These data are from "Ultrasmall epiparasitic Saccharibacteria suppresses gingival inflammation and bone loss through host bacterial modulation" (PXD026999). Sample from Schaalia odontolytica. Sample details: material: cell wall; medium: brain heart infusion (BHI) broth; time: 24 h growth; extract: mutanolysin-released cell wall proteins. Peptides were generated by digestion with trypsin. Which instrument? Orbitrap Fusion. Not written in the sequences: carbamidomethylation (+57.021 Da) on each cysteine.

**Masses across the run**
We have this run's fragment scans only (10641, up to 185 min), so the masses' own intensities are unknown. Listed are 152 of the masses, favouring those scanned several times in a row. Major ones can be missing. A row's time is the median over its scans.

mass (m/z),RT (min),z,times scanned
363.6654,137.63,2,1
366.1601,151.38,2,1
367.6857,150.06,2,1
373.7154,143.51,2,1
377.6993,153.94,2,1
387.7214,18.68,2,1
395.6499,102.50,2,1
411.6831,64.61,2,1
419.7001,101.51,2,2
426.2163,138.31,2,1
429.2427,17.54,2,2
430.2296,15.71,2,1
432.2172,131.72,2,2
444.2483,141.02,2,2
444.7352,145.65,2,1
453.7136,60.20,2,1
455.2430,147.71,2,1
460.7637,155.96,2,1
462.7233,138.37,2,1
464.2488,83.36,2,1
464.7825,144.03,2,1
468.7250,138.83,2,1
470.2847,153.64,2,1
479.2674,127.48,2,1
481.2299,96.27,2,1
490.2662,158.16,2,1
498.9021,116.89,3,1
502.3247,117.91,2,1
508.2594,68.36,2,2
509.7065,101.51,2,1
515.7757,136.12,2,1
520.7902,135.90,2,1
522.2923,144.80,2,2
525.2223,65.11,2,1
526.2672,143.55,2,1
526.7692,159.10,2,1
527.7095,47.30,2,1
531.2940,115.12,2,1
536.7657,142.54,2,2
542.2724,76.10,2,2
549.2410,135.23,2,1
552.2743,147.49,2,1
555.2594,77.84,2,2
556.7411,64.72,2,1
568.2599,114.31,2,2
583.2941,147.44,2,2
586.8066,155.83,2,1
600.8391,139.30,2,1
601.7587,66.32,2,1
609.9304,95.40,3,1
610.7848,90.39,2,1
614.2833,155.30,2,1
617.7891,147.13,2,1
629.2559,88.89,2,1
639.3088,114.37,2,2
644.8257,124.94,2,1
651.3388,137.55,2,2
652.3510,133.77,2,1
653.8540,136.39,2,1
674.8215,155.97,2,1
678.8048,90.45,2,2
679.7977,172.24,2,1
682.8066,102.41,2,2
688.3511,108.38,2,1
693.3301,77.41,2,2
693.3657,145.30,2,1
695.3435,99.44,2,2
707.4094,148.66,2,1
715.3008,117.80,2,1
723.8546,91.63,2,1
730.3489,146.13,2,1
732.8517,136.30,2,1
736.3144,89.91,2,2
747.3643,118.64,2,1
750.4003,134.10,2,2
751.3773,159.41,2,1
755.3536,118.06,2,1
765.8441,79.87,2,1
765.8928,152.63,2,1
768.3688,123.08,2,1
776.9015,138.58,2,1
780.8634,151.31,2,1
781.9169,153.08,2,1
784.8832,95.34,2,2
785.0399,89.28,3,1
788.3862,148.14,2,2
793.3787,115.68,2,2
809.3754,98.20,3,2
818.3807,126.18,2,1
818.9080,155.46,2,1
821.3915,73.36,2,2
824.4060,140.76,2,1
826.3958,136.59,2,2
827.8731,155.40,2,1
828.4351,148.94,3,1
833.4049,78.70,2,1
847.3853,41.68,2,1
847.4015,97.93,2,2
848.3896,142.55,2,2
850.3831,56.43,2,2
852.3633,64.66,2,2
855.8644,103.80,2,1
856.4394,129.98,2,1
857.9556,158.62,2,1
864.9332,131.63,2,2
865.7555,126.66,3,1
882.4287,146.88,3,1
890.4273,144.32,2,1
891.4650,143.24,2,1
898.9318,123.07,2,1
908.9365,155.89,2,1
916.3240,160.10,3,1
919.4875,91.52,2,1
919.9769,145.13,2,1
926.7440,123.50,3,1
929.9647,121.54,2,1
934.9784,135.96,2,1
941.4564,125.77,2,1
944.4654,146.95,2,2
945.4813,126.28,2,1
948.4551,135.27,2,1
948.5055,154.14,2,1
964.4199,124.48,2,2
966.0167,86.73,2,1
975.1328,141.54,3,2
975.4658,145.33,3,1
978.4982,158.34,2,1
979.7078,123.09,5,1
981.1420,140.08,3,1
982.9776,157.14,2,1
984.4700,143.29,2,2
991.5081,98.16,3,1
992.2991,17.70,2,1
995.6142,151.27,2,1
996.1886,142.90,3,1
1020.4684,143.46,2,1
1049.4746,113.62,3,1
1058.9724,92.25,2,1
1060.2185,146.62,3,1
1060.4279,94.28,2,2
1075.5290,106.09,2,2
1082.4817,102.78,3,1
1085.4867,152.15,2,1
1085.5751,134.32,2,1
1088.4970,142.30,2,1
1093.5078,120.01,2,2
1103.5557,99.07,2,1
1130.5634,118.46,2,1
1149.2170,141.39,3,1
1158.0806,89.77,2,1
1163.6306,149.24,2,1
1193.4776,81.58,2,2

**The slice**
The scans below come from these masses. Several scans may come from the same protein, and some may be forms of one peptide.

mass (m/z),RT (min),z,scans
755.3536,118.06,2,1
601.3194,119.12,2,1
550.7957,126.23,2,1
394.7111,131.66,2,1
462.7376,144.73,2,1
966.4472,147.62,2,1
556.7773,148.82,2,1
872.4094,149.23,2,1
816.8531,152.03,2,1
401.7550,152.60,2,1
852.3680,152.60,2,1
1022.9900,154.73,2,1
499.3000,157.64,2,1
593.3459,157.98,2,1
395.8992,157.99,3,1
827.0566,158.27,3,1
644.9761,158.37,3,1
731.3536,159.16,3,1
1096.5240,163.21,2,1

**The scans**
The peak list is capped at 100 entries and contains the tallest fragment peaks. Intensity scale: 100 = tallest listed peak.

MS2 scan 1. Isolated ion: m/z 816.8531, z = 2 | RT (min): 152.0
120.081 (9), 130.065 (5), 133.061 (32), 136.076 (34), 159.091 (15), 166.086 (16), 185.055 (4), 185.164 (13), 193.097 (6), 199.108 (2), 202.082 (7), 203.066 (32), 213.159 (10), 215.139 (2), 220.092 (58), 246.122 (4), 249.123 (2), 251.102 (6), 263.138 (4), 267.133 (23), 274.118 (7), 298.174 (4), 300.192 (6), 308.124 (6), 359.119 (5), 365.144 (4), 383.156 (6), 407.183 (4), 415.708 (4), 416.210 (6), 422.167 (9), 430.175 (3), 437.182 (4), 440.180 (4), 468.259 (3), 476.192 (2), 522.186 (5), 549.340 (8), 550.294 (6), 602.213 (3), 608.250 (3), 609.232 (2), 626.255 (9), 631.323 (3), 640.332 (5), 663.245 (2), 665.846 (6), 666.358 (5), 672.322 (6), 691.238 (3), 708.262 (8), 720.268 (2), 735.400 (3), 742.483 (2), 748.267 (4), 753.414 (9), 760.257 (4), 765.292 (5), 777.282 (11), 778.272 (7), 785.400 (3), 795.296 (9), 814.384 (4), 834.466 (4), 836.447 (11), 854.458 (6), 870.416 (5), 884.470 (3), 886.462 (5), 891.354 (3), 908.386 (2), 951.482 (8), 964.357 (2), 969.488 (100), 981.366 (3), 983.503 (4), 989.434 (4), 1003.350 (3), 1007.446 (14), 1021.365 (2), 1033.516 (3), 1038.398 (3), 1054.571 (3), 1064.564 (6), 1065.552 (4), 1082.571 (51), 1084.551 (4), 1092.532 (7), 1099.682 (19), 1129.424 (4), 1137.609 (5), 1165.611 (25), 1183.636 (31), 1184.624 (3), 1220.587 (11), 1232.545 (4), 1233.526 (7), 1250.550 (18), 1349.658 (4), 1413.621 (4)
Likeliest peptide: VLSWYDNEWGYSN (firm)
Identified fragments: 220.092 y2+, 136.076 immonium Y, 133.061 y1+, 203.066 y2-NH3+, 1250.550 b10+, 159.091 immonium W, 1007.446 b8+, 185.164 a2+, 213.159 b2+, 626.255 y5+, 422.167 y4-H2O+, 202.082 y2-H2O+, 1233.526 b10-NH3+, 300.192 b3+, 308.124 int GYS, 383.156 y3+, 522.186 int YDNE, 359.119 int DNE, 1232.545 b10-H2O+, 365.144 y3-H2O+, 989.434 b8-H2O+, 440.180 y4+, 437.182 int SWY, 1129.424 y9-H2O+, 1413.621 b11+, 468.259 b4-H2O+, 608.250 y5-H2O+, 631.323 b5-H2O+, 430.175 int NEW, 609.232 y5-NH3+

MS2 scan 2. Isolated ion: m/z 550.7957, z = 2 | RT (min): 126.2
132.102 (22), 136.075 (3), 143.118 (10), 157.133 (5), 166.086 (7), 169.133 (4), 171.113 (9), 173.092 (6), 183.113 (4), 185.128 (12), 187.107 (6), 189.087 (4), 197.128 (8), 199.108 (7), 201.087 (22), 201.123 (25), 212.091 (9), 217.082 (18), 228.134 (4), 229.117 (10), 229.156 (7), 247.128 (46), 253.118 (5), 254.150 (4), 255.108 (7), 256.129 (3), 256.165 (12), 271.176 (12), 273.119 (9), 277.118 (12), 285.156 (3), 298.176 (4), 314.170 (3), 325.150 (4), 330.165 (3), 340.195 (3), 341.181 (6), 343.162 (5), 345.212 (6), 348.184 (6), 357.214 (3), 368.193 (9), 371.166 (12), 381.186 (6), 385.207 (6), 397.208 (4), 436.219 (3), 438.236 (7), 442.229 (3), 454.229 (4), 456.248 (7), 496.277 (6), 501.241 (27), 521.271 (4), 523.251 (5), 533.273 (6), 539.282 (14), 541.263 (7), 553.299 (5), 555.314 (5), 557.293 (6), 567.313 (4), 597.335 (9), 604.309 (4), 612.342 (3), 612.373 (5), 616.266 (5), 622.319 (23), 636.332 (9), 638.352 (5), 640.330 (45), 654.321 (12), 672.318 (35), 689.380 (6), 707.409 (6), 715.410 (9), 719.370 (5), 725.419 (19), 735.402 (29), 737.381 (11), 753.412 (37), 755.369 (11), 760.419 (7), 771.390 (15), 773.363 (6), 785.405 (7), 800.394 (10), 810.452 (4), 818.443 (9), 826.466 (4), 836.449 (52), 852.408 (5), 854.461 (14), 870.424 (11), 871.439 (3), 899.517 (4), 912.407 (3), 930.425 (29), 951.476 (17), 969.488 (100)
Likeliest peptide: VPTPTGSLTDL (good)
Identified fragments: 969.488 b10+, 836.449 b9-H2O+, 247.128 y2+, 640.330 b7+, 753.412 b8+, 735.402 b8-H2O+, 622.319 b7-H2O+, 132.102 y1+, 725.419 a8+, 951.476 b10-H2O+, 854.461 b9+, 229.117 y2-H2O+, 197.128 b2+, 456.248 int PTGSL, 541.263 int PTPTGS, 785.405 y8-H2O+, 557.293 int PTGSLT, 496.277 b5+, 343.162 int PTGS, 553.299 b6+, 169.133 a2+, 298.176 b3+, 826.466 a9+, 397.208 int PTPT, 454.229 int PTPTG, 256.129 int PTG, 330.165 y3-H2O+

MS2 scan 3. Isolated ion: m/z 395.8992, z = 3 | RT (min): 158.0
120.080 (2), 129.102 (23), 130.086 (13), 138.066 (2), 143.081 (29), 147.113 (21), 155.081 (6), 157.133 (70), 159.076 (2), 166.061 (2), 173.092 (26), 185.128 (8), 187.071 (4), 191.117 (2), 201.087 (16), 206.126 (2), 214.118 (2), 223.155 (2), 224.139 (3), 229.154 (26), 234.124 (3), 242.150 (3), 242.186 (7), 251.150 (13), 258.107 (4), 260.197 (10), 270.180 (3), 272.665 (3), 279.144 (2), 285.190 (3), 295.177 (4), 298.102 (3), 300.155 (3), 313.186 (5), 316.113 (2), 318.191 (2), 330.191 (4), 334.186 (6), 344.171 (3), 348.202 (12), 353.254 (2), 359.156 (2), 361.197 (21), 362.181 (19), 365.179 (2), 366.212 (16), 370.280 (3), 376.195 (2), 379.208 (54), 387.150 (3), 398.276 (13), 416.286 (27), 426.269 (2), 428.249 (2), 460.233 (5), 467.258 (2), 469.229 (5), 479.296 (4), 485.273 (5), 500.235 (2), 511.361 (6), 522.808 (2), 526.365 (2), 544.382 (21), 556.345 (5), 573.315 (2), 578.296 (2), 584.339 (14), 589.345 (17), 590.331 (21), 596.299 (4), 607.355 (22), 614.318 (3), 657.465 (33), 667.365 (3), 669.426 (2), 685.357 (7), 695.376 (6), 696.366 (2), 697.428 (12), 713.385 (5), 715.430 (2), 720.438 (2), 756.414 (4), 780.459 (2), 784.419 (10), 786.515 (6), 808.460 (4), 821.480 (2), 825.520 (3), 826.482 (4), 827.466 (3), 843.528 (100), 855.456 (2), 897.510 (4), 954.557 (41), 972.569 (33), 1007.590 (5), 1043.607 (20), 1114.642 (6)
Likeliest peptide: AAAEGELKGVLK (firm)
Identified fragments: 843.528 y8+, 954.557 y9-H2O+, 972.569 y9+, 657.465 y6+, 143.081 b2+, 416.286 y4+, 129.102 y1-H2O+, 147.113 y1+, 544.382 y5+, 1043.607 y10+, 130.086 y1-NH3+, 398.276 y4-H2O+, 260.197 y2+, 242.186 y2-H2O+, 786.515 y7+, 1114.642 y11+, 258.107 int AEG, 300.155 int GEL, 825.520 y8-H2O+, 285.190 int KGV, 387.150 int AEGE, 270.180 int GVL, 298.102 int EGE-H2O, 316.113 int EGE, 428.249 int GELK, 214.118 b3+

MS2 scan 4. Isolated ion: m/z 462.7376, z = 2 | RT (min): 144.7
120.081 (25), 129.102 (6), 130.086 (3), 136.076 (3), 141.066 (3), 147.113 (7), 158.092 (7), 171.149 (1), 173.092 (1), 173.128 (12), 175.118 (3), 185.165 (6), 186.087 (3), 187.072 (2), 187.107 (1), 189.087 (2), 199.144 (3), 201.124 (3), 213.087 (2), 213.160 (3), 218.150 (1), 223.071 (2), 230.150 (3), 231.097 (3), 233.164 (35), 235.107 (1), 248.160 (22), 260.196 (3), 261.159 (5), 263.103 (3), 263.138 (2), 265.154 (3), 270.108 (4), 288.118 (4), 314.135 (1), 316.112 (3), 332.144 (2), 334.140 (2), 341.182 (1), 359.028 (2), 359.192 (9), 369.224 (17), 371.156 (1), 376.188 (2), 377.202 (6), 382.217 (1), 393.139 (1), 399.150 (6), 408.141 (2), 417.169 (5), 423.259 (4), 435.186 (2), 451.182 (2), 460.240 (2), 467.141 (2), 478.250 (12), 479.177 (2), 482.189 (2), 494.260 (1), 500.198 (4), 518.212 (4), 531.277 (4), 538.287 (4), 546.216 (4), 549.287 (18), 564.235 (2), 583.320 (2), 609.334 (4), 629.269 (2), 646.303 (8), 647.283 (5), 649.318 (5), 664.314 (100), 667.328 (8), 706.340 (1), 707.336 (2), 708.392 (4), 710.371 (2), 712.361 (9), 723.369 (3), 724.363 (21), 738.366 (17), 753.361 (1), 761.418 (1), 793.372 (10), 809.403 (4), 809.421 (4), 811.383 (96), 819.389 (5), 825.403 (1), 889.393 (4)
Likeliest peptide: IFDATETK (firm)
Identified fragments: 664.314 y6+, 811.383 y7+, 233.164 a2+, 120.081 immonium F, 248.160 y2+, 549.287 y5+, 478.250 y4+, 793.372 y7-H2O+, 359.192 y3-H2O+, 646.303 y6-H2O+, 147.113 y1+, 377.202 y3+, 129.102 y1-H2O+, 261.159 b2+, 647.283 y6-NH3+, 531.277 y5-H2O+, 270.108 int DAT-H2O, 288.118 int DAT, 263.103 int FD, 230.150 y2-H2O+, 231.097 int TE, 130.086 y1-NH3+, 332.144 int TET, 435.186 int FDAT, 376.188 b3+, 213.087 int TE-H2O, 334.140 int FDA, 187.072 int DA, 460.240 y4-H2O+, 173.092 int AT, 314.135 int TET-H2O, 235.107 int FD-CO

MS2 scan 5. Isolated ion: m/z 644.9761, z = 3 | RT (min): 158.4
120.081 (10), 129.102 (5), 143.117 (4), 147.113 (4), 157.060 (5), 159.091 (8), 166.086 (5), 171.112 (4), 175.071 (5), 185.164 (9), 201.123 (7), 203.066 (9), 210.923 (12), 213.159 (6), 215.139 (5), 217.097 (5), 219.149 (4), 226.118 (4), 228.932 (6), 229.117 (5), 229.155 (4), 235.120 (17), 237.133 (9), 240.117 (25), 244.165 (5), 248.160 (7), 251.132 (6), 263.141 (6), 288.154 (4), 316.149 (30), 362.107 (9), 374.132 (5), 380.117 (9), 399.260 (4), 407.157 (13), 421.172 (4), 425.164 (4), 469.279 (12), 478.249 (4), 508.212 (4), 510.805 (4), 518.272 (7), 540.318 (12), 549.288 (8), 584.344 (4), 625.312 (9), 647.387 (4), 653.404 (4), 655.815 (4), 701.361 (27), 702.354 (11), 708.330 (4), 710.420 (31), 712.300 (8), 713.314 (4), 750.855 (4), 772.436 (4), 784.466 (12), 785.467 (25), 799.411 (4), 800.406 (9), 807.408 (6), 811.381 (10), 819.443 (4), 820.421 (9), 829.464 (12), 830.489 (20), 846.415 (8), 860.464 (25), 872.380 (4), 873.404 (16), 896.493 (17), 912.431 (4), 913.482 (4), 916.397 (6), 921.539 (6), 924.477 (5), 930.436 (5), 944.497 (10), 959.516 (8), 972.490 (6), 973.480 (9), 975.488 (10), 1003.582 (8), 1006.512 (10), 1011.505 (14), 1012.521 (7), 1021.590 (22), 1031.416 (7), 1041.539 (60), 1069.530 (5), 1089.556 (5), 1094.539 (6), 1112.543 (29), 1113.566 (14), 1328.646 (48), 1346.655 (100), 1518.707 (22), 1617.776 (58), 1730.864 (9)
Against scan 4, the neutral mass is about 1008.45 Da heavier. Shared peaks include scan 4's y1+, y2+, y4+, y5+ and y7+.
Likeliest peptide: SDIVGDPHTSIFDATETK (firm)
Identified fragments: 1346.655 y12+, 1617.776 y15+, 1328.646 y12-H2O+, 316.149 b3+, 1112.543 y10+, 1518.707 y14+, 1011.505 y9+, 811.381 y7+, 120.081 immonium F, 203.066 b2+, 1730.864 y16+, 625.312 y11++, 549.288 y5+, 248.160 y2+, 1094.539 y10-H2O+, 924.477 y8+, 175.071 a2+, 129.102 y1-H2O+, 478.249 y4+, 147.113 y1+, 750.855 y14-H2O++, 288.154 a3+

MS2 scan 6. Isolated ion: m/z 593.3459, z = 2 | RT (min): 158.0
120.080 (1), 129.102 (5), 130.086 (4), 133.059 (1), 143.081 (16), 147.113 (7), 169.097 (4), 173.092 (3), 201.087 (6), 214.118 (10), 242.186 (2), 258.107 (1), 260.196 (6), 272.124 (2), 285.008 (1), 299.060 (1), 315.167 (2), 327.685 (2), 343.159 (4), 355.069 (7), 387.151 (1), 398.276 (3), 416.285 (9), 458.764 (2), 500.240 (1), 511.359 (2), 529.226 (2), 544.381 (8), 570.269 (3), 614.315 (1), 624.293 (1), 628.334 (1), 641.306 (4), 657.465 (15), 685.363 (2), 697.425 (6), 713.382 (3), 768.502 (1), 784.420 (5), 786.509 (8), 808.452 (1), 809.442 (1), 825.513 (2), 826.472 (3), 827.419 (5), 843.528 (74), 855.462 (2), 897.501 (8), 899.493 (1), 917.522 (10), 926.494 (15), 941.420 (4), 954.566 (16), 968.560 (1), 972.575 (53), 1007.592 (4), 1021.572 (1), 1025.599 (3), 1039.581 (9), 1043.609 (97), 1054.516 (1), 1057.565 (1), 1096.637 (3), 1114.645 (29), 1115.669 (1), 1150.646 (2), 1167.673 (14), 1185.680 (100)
The same neutral mass as scan 3, at another charge and at about the same time. Shared peaks include scan 3's y4+, y5+, y6+, y7+, y8+, y9+, y10+ and y11+.
Likeliest peptide: AAAEGELKGVLK (firm)
Identified fragments: 1185.680 prec+, 1043.609 y10+, 843.528 y8+, 972.575 y9+, 1114.645 y11+, 954.566 y9-H2O+, 143.081 b2+, 657.465 y6+, 926.494 b10+, 214.118 b3+, 416.285 y4+, 1039.581 b11+, 786.509 y7+, 544.381 y5+, 147.113 y1+, 260.196 y2+, 201.087 int AE, 827.419 b9+, 129.102 y1-H2O+, 343.159 b4+, 130.086 y1-NH3+, 1025.599 y10-H2O+, 173.092 int AE-CO, 1096.637 y11-H2O+, 398.276 y4-H2O+, 825.513 y8-H2O+, 315.167 a4+, 529.226 b6+, 272.124 int AAE, 242.186 y2-H2O+, 387.151 int AEGE, 258.107 int AEG, 768.502 y7-H2O+, 624.293 b7-H2O+, 1021.572 b11-H2O+

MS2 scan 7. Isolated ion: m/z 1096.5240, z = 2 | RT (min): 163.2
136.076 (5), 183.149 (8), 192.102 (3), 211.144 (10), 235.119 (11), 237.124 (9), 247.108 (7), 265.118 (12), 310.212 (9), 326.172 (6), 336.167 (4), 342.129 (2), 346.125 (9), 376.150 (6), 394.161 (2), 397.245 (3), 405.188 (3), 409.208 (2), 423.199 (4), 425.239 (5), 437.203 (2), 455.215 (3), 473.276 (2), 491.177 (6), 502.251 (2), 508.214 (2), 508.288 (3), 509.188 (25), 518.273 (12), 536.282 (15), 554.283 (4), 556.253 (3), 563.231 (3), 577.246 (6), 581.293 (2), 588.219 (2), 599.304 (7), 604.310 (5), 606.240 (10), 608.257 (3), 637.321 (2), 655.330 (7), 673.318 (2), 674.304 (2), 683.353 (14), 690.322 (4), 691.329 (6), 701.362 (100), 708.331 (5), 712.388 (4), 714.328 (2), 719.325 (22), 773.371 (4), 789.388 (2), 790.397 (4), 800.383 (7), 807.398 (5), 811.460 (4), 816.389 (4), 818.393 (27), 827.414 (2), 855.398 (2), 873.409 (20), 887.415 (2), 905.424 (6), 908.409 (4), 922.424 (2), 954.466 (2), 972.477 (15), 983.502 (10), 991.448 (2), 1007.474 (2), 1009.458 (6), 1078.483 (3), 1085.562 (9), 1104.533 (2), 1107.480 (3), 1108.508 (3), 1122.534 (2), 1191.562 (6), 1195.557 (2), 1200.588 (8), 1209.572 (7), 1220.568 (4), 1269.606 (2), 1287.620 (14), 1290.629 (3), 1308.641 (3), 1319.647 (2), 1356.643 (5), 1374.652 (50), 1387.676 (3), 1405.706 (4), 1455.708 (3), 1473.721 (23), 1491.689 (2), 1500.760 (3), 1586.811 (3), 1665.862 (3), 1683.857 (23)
Likeliest peptide: YTEDPIVSSDIVGDPHTSIF (firm)
Identified fragments: 701.362 y6+, 1374.652 y13+, 818.393 b7+, 509.188 b4+, 1683.857 y16+, 1473.721 y14+, 719.325 b6+, 873.409 y8+, 972.477 y9+, 536.282 int PHTSI, 1287.620 y12+, 683.353 y6-H2O+, 265.118 b2+, 235.119 int PH, 606.240 b5+, 211.144 int PI, 237.124 a2+, 310.212 int PIV, 346.125 int TED, 1085.562 y10+, 1200.588 y11+, 183.149 int PI-CO, 800.383 b7-H2O+, 599.304 int PIVSSD, 247.108 b2-H2O+, 491.177 b4-H2O+, 905.424 b8+, 376.150 b3-H2O+, 691.329 a6+, 326.172 int DPI, 604.310 y5+, 1356.643 y13-H2O+, 136.076 immonium Y, 425.239 int DPIV, 423.199 int PHTS, 790.397 a7+, 1220.568 b11+, 816.389 y7+, 336.167 int PHT, 1586.811 y15+, 397.245 int PIVS, 455.215 int EDPI, 1107.480 b10+, 1665.862 y16-H2O+, 1455.708 y14-H2O+, 394.161 b3+, 887.415 b8-H2O+, 855.398 y8-H2O+, 342.129 int EDP, 1269.606 y12-H2O+, 1319.647 b12+, 1491.689 b14+, 954.466 y9-H2O+

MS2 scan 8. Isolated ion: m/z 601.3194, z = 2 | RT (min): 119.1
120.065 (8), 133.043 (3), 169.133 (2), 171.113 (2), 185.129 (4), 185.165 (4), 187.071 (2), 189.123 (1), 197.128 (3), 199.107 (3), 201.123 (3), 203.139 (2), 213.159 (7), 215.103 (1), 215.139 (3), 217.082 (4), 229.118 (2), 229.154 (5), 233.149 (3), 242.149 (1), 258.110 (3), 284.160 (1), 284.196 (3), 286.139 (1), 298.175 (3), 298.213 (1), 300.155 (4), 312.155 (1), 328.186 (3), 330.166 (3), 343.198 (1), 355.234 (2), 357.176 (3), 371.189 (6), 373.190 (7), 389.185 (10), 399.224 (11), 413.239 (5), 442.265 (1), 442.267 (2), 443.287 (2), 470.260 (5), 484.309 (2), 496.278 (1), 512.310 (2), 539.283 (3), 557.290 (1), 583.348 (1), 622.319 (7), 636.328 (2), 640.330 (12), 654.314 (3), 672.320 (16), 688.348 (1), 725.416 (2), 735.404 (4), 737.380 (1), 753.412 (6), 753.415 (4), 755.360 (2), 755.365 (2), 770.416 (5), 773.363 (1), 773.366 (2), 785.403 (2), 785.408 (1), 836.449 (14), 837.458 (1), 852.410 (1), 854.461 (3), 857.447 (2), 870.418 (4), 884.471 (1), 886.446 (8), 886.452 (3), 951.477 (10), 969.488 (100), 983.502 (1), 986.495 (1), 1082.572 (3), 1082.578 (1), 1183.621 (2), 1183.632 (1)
Against scan 2, this peptide measures about 101.05 Da heavier. Shared peaks include that scan's b2+, b3+, b5+, b7+, b8+, b9+ and b10+. Shifted by that mass: that scan's y1+ to 233.149 (y2+ here).
Likeliest peptide: VPTPTGSLTDLT (firm)
Identified fragments: 969.488 b10+, 836.449 b9-H2O+, 640.330 b7+, 951.477 b10-H2O+, 120.065 y1+, 622.319 b7-H2O+, 735.404 b8-H2O+, 300.155 int TPT, 217.082 int TD, 753.415 b8+, 357.176 int TPTG, 233.149 y2+, 197.128 b2+, 201.123 int SL, 854.461 b9+, 330.166 y3-H2O+, 886.452 y9-H2O+, 199.107 int PT, 1082.572 b11+, 215.139 y2-H2O+, 298.175 b3+, 229.118 int DL, 171.113 int PT-CO, 169.133 a2+, 725.416 a8+, 496.278 b5+, 557.290 int PTGSLT, 688.348 y7-H2O+, 837.458 b9-H2O+ isotope

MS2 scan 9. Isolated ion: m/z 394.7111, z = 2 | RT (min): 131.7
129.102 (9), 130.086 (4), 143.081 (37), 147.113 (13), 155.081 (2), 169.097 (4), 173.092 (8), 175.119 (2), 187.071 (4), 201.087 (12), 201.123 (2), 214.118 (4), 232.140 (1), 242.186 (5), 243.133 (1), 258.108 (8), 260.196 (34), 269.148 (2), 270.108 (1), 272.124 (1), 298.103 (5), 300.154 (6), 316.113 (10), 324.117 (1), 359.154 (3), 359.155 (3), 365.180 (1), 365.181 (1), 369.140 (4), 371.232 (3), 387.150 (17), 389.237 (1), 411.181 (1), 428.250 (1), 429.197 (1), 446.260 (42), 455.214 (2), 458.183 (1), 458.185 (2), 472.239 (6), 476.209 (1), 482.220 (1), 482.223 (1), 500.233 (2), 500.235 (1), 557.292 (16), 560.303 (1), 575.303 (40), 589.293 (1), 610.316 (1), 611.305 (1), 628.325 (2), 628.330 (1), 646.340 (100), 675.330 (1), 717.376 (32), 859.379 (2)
Relative to scan 3, this peptide measures about 397.27 Da lighter. The peaks in common include that scan's b2+, b3+, y1+ and y2+. Shifted by that mass: scan 3's y7+ to 389.237 (y3+ here), y8+ to 446.260 (y4+ here), y9+ to 575.303 (y5+ here), y10+ to 646.340 (y6+ here), y11+ to 717.376 (y7+ here).
Likeliest peptide: AAAEGELK (firm)
Identified fragments: 646.340 y6+, 446.260 y4+, 575.303 y5+, 143.081 b2+, 260.196 y2+, 717.376 y7+, 387.150 int AEGE, 557.292 y5-H2O+, 147.113 y1+, 201.087 int AE, 316.113 int EGE, 129.102 y1-H2O+, 173.092 int AE-CO, 258.108 int AEG, 300.154 int GEL, 298.103 int EGE-H2O, 242.186 y2-H2O+, 187.071 int EG, 130.086 y1-NH3+, 214.118 b3+, 371.232 y3-H2O+, 243.133 int EL, 389.237 y3+, 272.124 int AAE, 628.330 y6-H2O+, 428.250 y4-H2O+, 429.197 int EGEL

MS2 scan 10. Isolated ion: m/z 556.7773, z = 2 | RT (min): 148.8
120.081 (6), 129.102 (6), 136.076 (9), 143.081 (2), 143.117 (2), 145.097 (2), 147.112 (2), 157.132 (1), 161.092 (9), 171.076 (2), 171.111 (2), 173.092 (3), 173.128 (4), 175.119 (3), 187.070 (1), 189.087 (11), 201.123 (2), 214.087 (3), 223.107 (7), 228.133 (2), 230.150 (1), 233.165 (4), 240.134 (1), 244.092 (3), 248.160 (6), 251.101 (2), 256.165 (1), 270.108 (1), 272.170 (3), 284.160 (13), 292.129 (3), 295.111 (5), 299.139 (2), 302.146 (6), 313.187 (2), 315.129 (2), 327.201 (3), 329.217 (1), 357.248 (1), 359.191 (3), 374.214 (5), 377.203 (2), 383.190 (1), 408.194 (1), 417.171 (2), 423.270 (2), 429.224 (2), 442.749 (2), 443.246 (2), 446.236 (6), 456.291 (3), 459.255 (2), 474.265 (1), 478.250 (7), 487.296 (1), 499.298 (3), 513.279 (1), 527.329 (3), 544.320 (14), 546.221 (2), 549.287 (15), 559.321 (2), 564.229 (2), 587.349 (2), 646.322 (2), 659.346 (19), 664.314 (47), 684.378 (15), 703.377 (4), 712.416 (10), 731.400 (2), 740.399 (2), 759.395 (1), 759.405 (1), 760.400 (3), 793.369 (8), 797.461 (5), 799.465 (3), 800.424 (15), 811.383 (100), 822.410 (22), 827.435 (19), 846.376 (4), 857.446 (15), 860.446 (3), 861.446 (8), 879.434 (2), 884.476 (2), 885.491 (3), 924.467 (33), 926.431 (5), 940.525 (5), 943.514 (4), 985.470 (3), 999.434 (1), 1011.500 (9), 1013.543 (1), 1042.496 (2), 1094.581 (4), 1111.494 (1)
Against scan 4, this peptide measures about 188.08 Da heavier. The peaks in common include that scan's y1+, y2+, y3+, y4+, y5+, y6+ and y7+.
Likeliest peptide: TSIFDATETK (firm)
Identified fragments: 811.383 y7+, 664.314 y6+, 924.467 y8+, 549.287 y5+, 284.160 b3-H2O+, 189.087 b2+, 161.092 a2+, 1011.500 y9+, 793.369 y7-H2O+, 478.250 y4+, 120.081 immonium F, 248.160 y2+, 129.102 y1-H2O+, 173.128 int SI-CO, 173.092 int AT, 359.191 y3-H2O+, 201.123 int SI, 377.203 y3+, 171.076 b2-H2O+, 145.097 int AT-CO, 147.112 y1+, 230.150 y2-H2O+, 187.070 int DA

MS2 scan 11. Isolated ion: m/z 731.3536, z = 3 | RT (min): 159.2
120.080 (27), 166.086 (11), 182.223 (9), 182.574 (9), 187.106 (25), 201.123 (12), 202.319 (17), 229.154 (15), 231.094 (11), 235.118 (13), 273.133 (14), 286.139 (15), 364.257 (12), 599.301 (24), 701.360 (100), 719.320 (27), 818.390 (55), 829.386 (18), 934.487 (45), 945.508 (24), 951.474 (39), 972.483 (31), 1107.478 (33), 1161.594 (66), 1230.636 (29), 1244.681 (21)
The same neutral mass as scan 7, in a different charge state, but 4 min earlier. Shared peaks include that scan's b6+, b7+, b10+, y6+ and y9+.
Likeliest peptide: YTEDPIVSSDIVGDPHTSIF (good)
Identified fragments: 701.360 y6+, 818.390 b7+, 1107.478 b10+, 972.483 y9+, 120.080 immonium F, 719.320 b6+, 187.106 int VS, 599.301 int PIVSSD, 235.118 int PH, 201.123 int SI, 231.094 int TE, 166.086 y1+

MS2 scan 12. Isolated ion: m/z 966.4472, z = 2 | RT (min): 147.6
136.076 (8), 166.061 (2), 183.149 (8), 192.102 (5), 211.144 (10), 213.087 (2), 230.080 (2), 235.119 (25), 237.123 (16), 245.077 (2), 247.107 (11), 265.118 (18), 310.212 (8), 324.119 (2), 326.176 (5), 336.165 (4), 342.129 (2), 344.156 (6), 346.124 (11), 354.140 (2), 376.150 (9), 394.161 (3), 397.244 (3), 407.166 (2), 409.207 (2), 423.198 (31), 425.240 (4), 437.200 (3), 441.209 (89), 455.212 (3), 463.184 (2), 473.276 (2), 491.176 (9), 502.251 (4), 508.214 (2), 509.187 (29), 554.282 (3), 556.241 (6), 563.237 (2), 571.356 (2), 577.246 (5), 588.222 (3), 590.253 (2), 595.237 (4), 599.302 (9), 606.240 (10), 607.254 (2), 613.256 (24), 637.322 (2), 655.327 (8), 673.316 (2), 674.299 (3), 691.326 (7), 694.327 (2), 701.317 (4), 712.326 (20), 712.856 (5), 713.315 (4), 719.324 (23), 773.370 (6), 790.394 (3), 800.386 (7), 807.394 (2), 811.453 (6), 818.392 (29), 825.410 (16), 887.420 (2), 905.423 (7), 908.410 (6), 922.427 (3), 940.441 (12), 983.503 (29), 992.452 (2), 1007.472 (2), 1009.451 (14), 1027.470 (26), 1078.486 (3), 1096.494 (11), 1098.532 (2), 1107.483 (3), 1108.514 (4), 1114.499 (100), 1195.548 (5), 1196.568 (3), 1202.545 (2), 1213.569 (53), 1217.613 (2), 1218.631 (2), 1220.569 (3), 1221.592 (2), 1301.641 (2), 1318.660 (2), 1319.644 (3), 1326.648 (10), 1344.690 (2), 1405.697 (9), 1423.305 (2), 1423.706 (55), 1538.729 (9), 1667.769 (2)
Relative to scan 7, this peptide measures about 260.15 Da lighter. The peaks in common include that scan's b4+, b5+, b6+, b7+, b8+, b10+, b11+ and b12+. Shifted by that mass: that scan's y5+ to 344.156 (y3+ here), y6+ to 441.209 (y4+ here), y7+ to 556.241 (y5+ here), y8+ to 613.256 (y6+ here), y9+ to 712.326 (y7+ here).
Likeliest peptide: YTEDPIVSSDIVGDPHTS (firm)
Identified fragments: 1114.499 y11+, 441.209 y4+, 1423.706 y14+, 1213.569 y12+, 423.198 y4-H2O+, 509.187 b4+, 818.392 b7+, 1027.470 y10+, 235.119 int PH, 613.256 y6+, 719.324 b6+, 712.326 y7+, 265.118 b2+, 825.410 y8+, 237.123 a2+, 1009.451 y10-H2O+, 940.441 y9+, 1096.494 y11-H2O+, 346.124 int TED, 247.107 b2-H2O+, 211.144 int PI, 1326.648 y13+, 606.240 b5+, 1405.697 y14-H2O+, 599.302 int PIVSSD, 1538.729 y15+, 491.176 b4-H2O+, 376.150 b3-H2O+, 183.149 int PI-CO, 136.076 immonium Y, 310.212 int PIV, 905.423 b8+, 691.326 a6+, 800.386 b7-H2O+, 344.156 y3+, 556.241 y5+, 1195.548 y12-H2O+, 425.240 int DPIV, 336.165 int PHT, 701.317 b6-H2O+, 922.427 y9-H2O+, 1107.483 b10+, 455.212 int EDPI, 1319.644 b12+, 1220.569 b11+, 397.244 int PIVS, 790.394 a7+, 394.161 b3+, 245.077 int ED, 887.420 b8-H2O+, 342.129 int EDP, 992.452 b9+, 407.166 int GDPH, 1667.769 y16+, 213.087 int DP, 807.394 y8-H2O+, 324.119 int EDP-H2O

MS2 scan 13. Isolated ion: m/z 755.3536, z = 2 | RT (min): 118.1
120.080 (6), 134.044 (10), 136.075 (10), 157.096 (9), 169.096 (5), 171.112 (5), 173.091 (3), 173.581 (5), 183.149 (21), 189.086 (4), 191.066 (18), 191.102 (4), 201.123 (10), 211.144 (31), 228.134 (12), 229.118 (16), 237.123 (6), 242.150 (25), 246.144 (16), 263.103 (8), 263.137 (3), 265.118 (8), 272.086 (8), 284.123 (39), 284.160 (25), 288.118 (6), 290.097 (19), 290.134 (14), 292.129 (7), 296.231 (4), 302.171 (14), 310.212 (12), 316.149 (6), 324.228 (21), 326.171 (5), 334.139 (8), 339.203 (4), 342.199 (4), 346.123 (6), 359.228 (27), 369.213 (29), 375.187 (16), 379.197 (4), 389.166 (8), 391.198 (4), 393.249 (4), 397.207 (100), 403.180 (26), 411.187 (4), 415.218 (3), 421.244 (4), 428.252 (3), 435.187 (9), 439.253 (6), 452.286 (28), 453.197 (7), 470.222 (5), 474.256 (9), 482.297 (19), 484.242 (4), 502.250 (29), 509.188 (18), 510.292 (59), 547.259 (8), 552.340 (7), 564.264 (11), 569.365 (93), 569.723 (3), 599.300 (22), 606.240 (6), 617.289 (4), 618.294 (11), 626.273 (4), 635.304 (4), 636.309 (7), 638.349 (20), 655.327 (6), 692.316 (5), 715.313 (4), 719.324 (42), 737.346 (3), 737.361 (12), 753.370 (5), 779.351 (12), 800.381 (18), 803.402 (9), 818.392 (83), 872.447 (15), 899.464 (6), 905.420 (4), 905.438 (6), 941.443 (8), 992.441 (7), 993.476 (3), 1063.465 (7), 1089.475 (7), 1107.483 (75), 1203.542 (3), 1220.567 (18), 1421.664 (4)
Relative to scan 12, this peptide measures about 422.19 Da lighter. Recurring here: that scan's b2+, b4+, b5+, b6+, b7+, b8+, b10+ and b11+. Moved by the same mass: scan 12's y6+ to 191.066 (y2+ here), y7+ to 290.134 (y3+ here), y11+ to 692.316 (y7+ here).
Likeliest peptide: YTEDPIVSSDIVGD (firm)
Identified fragments: 818.392 b7+, 1107.483 b10+, 719.324 b6+, 403.180 int SSDI, 599.300 int PIVSSD, 290.097 int SSD, 191.066 y2+, 1220.567 b11+, 509.188 b4+, 800.381 b7-H2O+, 290.134 y3+, 310.212 int PIV, 134.044 y1+, 136.075 immonium Y, 265.118 b2+, 272.086 int SSD-H2O, 389.166 int VSSD, 1089.475 b10-H2O+, 237.123 a2+, 346.123 int TED, 606.240 b5+, 316.149 int SDI, 326.171 int DPI, 692.316 y7+, 905.420 b8+, 415.218 int SDIV

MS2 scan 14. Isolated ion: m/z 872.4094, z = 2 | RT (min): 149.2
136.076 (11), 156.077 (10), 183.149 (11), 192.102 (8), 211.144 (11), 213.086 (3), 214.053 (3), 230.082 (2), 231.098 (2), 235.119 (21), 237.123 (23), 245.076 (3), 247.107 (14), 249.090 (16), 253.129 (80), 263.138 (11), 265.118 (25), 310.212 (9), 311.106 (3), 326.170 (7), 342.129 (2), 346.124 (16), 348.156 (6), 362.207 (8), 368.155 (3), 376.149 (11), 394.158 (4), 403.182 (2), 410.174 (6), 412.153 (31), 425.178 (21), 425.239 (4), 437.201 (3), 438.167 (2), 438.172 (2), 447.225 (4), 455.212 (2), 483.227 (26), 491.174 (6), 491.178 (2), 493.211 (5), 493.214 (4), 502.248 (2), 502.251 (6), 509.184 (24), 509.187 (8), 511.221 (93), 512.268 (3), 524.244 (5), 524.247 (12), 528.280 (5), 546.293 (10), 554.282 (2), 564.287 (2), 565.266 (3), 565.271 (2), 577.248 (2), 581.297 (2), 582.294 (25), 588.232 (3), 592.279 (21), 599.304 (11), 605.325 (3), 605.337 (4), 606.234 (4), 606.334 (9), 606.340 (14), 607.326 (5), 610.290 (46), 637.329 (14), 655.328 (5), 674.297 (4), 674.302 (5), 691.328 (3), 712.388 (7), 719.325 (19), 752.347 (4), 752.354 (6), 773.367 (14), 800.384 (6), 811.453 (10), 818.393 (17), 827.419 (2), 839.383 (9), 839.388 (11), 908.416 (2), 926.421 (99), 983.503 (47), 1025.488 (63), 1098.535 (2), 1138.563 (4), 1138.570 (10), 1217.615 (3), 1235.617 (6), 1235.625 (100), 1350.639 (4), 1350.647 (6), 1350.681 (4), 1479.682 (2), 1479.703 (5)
Relative to scan 12, this peptide measures about 188.08 Da lighter. Shared peaks include scan 12's b2+, b3+, b4+, b5+, b6+ and b7+. Shifted by that mass: scan 12's y3+ to 156.077 (y1+ here), y4+ to 253.129 (y2+ here), y5+ to 368.155 (y3+ here), y6+ to 425.178 (y4+ here), y7+ to 524.247 (y5+ here).
Likeliest peptide: YTEDPIVSSDIVGDPH (firm)
Identified fragments: 1235.625 y12+, 926.421 y9+, 253.129 y2+, 1025.488 y10+, 265.118 b2+, 237.123 a2+, 425.178 y4+, 235.119 y2-H2O+, 719.325 b6+, 818.393 b7+, 346.124 int TED, 247.107 b2-H2O+, 637.329 y6+, 524.247 y5+, 599.304 int PIVSSD, 839.388 y8+, 376.149 b3-H2O+, 211.144 int PI, 183.149 int PI-CO, 136.076 immonium Y, 1138.570 y11+, 156.077 y1+, 310.212 int PIV, 509.187 b4+, 326.170 int DPI, 1350.647 y13+, 752.354 y7+, 800.384 b7-H2O+, 1479.703 y14+, 425.239 int DPIV, 394.158 b3+, 606.234 b5+, 691.328 a6+, 245.076 int ED, 588.232 b5-H2O+, 368.155 y3+, 213.086 int DP, 1217.615 y12-H2O+, 403.182 int SSDI, 908.416 y9-H2O+, 491.178 b4-H2O+, 231.098 int TE, 342.129 int EDP, 455.212 int EDPI

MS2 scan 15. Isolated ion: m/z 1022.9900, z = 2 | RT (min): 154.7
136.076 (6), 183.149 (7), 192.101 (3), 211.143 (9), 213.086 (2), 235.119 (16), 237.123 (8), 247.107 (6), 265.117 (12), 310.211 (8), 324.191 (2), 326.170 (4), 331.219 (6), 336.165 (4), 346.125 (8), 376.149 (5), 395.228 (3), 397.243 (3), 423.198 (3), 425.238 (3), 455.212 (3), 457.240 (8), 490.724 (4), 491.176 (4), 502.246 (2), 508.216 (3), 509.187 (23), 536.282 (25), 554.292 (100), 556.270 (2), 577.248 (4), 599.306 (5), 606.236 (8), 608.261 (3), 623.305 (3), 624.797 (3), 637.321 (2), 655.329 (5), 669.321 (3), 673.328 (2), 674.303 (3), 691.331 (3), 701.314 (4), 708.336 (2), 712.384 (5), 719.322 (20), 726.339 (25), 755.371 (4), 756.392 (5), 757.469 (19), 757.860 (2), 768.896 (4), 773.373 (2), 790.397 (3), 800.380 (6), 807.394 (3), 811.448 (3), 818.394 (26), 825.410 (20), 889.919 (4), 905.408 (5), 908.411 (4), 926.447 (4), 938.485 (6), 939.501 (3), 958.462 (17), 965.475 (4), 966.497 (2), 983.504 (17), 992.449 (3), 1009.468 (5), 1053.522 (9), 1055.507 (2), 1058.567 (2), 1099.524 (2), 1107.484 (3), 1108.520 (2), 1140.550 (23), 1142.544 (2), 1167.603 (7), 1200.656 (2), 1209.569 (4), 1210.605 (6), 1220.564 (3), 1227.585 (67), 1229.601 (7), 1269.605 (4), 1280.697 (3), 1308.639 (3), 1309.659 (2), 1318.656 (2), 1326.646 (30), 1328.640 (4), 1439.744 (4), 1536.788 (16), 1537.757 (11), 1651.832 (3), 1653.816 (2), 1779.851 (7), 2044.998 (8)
Against scan 12, this peptide measures about 113.09 Da heavier. The peaks in common include that scan's b2+, b4+, b5+, b6+, b7+, b9+, b10+ and b11+. Moved by the same mass: that scan's y3+ to 457.240 (y4+ here), y4+ to 554.292 (y5+ here), y5+ to 669.321 (y6+ here), y6+ to 726.339 (y7+ here), y7+ to 825.410 (y8+ here).
Likeliest peptide: YTEDPIVSSDIVGDPHTSI (firm)
Identified fragments: 554.292 y5+, 1227.585 y12+, 1326.646 y13+, 818.394 b7+, 536.282 y5-H2O+, 726.339 y7+, 1140.550 y11+, 509.187 b4+, 719.322 b6+, 825.410 y8+, 235.119 int PH, 1536.788 y15+, 265.117 b2+, 211.143 int PI, 1053.522 y10+, 310.211 int PIV, 457.240 y4+, 237.123 a2+, 346.125 int TED, 606.236 b5+, 183.149 int PI-CO, 800.380 b7-H2O+, 938.485 y9+, 247.107 b2-H2O+, 136.076 immonium Y, 376.149 b3-H2O+, 599.306 int PIVSSD, 1209.569 y12-H2O+, 1439.744 y14+, 491.176 b4-H2O+, 701.314 b6-H2O+, 336.165 int PHT, 768.896 y15++, 326.170 int DPI, 1107.484 b10+, 455.212 int EDPI, 1308.639 y13-H2O+, 691.331 a6+, 1651.832 y16+, 1220.564 b11+, 669.321 y6+, 992.449 b9+, 425.238 int DPIV, 423.198 int PHTS, 807.394 y8-H2O+, 397.243 int PIVS, 790.397 a7+, 708.336 y7-H2O+, 213.086 int DP

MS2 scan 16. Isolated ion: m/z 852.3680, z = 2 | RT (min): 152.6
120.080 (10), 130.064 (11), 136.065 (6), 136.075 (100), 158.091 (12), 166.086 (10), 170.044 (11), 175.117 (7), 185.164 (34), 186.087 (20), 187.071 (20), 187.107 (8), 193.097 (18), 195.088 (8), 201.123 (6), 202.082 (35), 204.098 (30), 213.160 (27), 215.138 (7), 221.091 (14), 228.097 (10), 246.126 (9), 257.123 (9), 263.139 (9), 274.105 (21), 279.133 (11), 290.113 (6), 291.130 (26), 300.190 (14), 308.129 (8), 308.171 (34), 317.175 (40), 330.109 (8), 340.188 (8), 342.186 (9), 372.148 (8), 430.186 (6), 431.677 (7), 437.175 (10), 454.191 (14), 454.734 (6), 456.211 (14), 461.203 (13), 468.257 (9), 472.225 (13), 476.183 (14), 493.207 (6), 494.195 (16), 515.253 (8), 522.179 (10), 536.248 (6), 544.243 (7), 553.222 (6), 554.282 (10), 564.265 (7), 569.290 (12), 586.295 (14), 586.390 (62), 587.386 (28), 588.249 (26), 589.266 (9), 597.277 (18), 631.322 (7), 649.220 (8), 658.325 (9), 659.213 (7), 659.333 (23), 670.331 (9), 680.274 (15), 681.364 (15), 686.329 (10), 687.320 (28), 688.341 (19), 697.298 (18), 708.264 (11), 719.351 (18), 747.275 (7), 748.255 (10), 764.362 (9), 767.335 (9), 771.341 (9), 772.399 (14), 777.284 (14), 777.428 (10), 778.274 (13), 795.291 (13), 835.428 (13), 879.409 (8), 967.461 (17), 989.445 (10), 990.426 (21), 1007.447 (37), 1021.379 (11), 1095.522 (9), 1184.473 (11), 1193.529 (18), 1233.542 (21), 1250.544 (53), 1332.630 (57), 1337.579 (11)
Against scan 1, this peptide measures about 71.03 Da heavier. Shared peaks include that scan's b2+, b3+, b8+ and b10+. Shifted by that mass: scan 1's y2+ to 291.130 (y3+ here), y3+ to 454.191 (y4+ here), y5+ to 697.298 (y6+ here).
Likeliest peptide: VLSWYDNEWGYSNA (firm)
Identified fragments: 136.075 immonium Y, 1250.544 b10+, 1007.447 b8+, 185.164 a2+, 204.098 y2+, 213.160 b2+, 291.130 y3+, 990.426 b8-NH3+, 274.105 y3-NH3+, 187.071 y2-NH3+, 186.087 y2-H2O+, 1193.529 b9+, 697.298 y6+, 680.274 y6-NH3+, 300.190 b3+, 454.191 y4+, 989.445 b8-H2O+, 522.179 int YDNE, 468.257 b4-H2O+, 764.362 b6+, 631.322 b5-H2O+, 493.207 y5-H2O+

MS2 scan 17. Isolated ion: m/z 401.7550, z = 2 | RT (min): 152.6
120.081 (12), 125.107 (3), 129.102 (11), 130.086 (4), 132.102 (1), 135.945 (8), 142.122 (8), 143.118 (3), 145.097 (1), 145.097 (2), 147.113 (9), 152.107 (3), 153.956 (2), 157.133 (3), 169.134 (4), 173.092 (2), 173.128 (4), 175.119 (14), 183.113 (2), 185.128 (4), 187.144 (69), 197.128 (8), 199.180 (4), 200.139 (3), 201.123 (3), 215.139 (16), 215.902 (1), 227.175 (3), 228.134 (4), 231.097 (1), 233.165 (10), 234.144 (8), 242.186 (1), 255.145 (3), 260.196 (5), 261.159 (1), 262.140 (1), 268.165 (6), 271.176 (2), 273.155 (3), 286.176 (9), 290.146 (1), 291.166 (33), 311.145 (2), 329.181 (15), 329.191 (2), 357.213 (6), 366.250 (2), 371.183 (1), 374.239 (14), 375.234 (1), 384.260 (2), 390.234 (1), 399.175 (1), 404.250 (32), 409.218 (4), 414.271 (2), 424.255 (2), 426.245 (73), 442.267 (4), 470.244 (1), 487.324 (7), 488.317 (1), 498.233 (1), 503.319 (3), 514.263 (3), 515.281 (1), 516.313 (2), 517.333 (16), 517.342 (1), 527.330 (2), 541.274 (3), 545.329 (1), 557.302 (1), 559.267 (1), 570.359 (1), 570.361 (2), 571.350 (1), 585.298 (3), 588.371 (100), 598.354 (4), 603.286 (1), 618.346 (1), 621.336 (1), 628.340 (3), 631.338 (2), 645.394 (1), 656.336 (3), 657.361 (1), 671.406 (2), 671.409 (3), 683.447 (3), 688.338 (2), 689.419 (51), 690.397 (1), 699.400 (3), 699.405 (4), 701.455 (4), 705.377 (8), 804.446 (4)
Likeliest peptide: LTALIGSK (firm)
Identified fragments: 588.371 y6+, 187.144 a2+, 689.419 y7+, 291.166 y3+, 404.250 y4+, 517.333 y5+, 215.139 b2+, 129.102 y1-H2O+, 286.176 b3+, 147.113 y1+, 197.128 b2-H2O+, 234.144 y2+, 268.165 b3-H2O+, 185.128 int AL, 130.086 y1-NH3+, 199.180 int LI-CO, 273.155 y3-H2O+, 671.409 y7-H2O+, 157.133 int AL-CO, 227.175 int LI, 173.092 int TA, 570.361 y6-H2O+, 145.097 int TA-CO, 571.350 y6-NH3+

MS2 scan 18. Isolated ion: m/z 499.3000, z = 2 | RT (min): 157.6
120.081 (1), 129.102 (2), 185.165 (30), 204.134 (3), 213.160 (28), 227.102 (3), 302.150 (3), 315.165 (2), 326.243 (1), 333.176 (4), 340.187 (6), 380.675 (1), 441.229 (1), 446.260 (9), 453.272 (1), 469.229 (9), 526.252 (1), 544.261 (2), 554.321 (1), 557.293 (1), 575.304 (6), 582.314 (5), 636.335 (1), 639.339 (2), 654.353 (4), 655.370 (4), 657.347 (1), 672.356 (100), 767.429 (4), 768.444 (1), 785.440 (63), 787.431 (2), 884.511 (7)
Likeliest peptide: LVLPELEGK (firm)
Identified fragments: 672.356 y6+, 785.440 y7+, 185.165 a2+, 213.160 b2+, 469.229 int PELE, 446.260 y4+, 884.511 y8+, 575.304 y5+, 340.187 int LPE, 333.176 y3+, 767.429 y7-H2O+, 227.102 int PE, 204.134 y2+, 315.165 y3-H2O+, 129.102 y1-H2O+, 557.293 y5-H2O+, 526.252 int PELEG, 326.243 b3+, 453.272 int LPEL

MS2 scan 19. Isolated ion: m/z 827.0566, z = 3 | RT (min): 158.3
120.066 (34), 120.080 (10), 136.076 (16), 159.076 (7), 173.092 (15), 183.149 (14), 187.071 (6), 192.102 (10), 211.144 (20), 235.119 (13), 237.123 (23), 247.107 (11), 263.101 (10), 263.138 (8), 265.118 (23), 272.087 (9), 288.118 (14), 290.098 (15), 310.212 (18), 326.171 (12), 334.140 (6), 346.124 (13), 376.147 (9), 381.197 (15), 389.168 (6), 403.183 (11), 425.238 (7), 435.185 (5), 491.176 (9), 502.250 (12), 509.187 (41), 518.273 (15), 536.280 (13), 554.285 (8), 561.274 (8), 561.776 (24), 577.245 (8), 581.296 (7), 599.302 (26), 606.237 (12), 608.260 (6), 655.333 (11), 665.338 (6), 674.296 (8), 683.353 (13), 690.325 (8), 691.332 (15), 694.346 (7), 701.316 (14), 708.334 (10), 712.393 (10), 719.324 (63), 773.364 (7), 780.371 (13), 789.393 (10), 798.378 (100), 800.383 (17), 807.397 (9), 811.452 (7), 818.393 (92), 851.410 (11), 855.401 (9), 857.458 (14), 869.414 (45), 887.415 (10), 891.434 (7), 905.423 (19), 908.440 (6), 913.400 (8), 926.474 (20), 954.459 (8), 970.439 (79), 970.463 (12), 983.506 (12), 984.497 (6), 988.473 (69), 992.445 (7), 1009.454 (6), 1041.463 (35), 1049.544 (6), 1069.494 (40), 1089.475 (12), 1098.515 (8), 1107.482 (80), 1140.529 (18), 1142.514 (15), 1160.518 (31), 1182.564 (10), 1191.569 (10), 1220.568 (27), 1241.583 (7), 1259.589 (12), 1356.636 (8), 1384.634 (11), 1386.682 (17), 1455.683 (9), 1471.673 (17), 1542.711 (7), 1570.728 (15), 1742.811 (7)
Relative to scan 11, the neutral mass is about 287.11 Da heavier. Shared peaks include scan 11's b6+, b7+ and b10+. Moved by the same mass: that scan's y6+ to 988.473 (y9+ here), y9+ to 1259.589 (y12+ here).
Likeliest peptide: YTEDPIVSSDIVGDPHTSIFDAT (firm)
Identified fragments: 818.393 b7+, 1107.482 b10+, 988.473 y9+, 719.324 b6+, 509.187 b4+, 120.066 y1+, 1160.518 y11+, 1220.568 b11+, 599.302 int PIVSSD, 237.123 a2+, 265.118 b2+, 211.144 int PI, 905.423 b8+, 310.212 int PIV, 800.383 b7-H2O+, 136.076 immonium Y, 691.332 a6+, 1570.728 b15-H2O+, 173.092 y2-H2O+, 290.098 int SSD, 1142.514 y11-H2O+, 183.149 int PI-CO, 701.316 b6-H2O+, 288.118 y3-H2O+, 346.124 int TED, 683.353 int PHTSIF, 536.280 int PHTSI, 235.119 int PH, 970.463 y9-H2O+, 1089.475 b10-H2O+, 326.171 int DPI, 1259.589 y12+, 606.237 b5+, 247.107 b2-H2O+, 403.183 int SSDI, 887.415 b8-H2O+, 263.101 int FD, 120.080 immonium F, 491.176 b4-H2O+, 272.087 int SSD-H2O, 376.147 b3-H2O+, 425.238 int DPIV, 159.076 int DA-CO, 1241.583 y12-H2O+, 1742.811 y17-H2O+, 389.168 int VSSD, 334.140 int FDA, 187.071 int DA, 435.185 y4-H2O+

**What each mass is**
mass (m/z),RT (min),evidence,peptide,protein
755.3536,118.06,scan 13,YTEDPIVSSDIVGD,Glyceraldehyde-3-phosphate dehydrogenase (A0A0V8RR28)
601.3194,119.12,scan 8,VPTPTGSLTDLT,Glyceraldehyde-3-phosphate dehydrogenase (A0A0V8RR28)
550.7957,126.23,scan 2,VPTPTGSLTDL,Glyceraldehyde-3-phosphate dehydrogenase (A0A0V8RR28)
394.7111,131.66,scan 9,AAAEGELK,Glyceraldehyde-3-phosphate dehydrogenase (A0A0V8RR28)
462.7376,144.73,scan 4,IFDATETK,Glyceraldehyde-3-phosphate dehydrogenase (A0A0V8RR28)
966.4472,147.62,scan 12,YTEDPIVSSDIVGDPHTS,Glyceraldehyde-3-phosphate dehydrogenase (A0A0V8RR28)
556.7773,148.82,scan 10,TSIFDATETK,Glyceraldehyde-3-phosphate dehydrogenase (A0A0V8RR28)
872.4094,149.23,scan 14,YTEDPIVSSDIVGDPH,Glyceraldehyde-3-phosphate dehydrogenase (A0A0V8RR28)
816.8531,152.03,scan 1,VLSWYDNEWGYSN,Glyceraldehyde-3-phosphate dehydrogenase (A0A0V8RR28)
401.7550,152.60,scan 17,LTALIGSK,Glyceraldehyde-3-phosphate dehydrogenase (A0A0V8RR28)
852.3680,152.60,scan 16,VLSWYDNEWGYSNA,Glyceraldehyde-3-phosphate dehydrogenase (A0A0V8RR28)
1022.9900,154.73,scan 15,YTEDPIVSSDIVGDPHTSI,Glyceraldehyde-3-phosphate dehydrogenase (A0A0V8RR28)
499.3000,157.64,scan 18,LVLPELEGK,Glyceraldehyde-3-phosphate dehydrogenase (A0A0V8RR28)
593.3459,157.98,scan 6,AAAEGELKGVLK,Glyceraldehyde-3-phosphate dehydrogenase (A0A0V8RR28)
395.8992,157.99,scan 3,AAAEGELKGVLK,Glyceraldehyde-3-phosphate dehydrogenase (A0A0V8RR28)
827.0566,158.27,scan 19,YTEDPIVSSDIVGDPHTSIFDAT,Glyceraldehyde-3-phosphate dehydrogenase (A0A0V8RR28)
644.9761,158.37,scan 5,SDIVGDPHTSIFDATETK,Glyceraldehyde-3-phosphate dehydrogenase (A0A0V8RR28)
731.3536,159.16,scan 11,YTEDPIVSSDIVGDPHTSIF,Glyceraldehyde-3-phosphate dehydrogenase (A0A0V8RR28)
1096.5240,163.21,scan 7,YTEDPIVSSDIVGDPHTSIF,Glyceraldehyde-3-phosphate dehydrogenase (A0A0V8RR28)

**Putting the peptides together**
- Scans 1, 2, 3, 4, 5, 6, 7, 8, 9, 10, 11, 12, 13, 14, 15, 16, 17, 18 and 19: 17 peptides of Glyceraldehyde-3-phosphate dehydrogenase (APY09_07955, A0A0V8RR28). These scans cover residues 219-227, 235-246, 264-301, 309-322 and 326-333 of its 335 residues.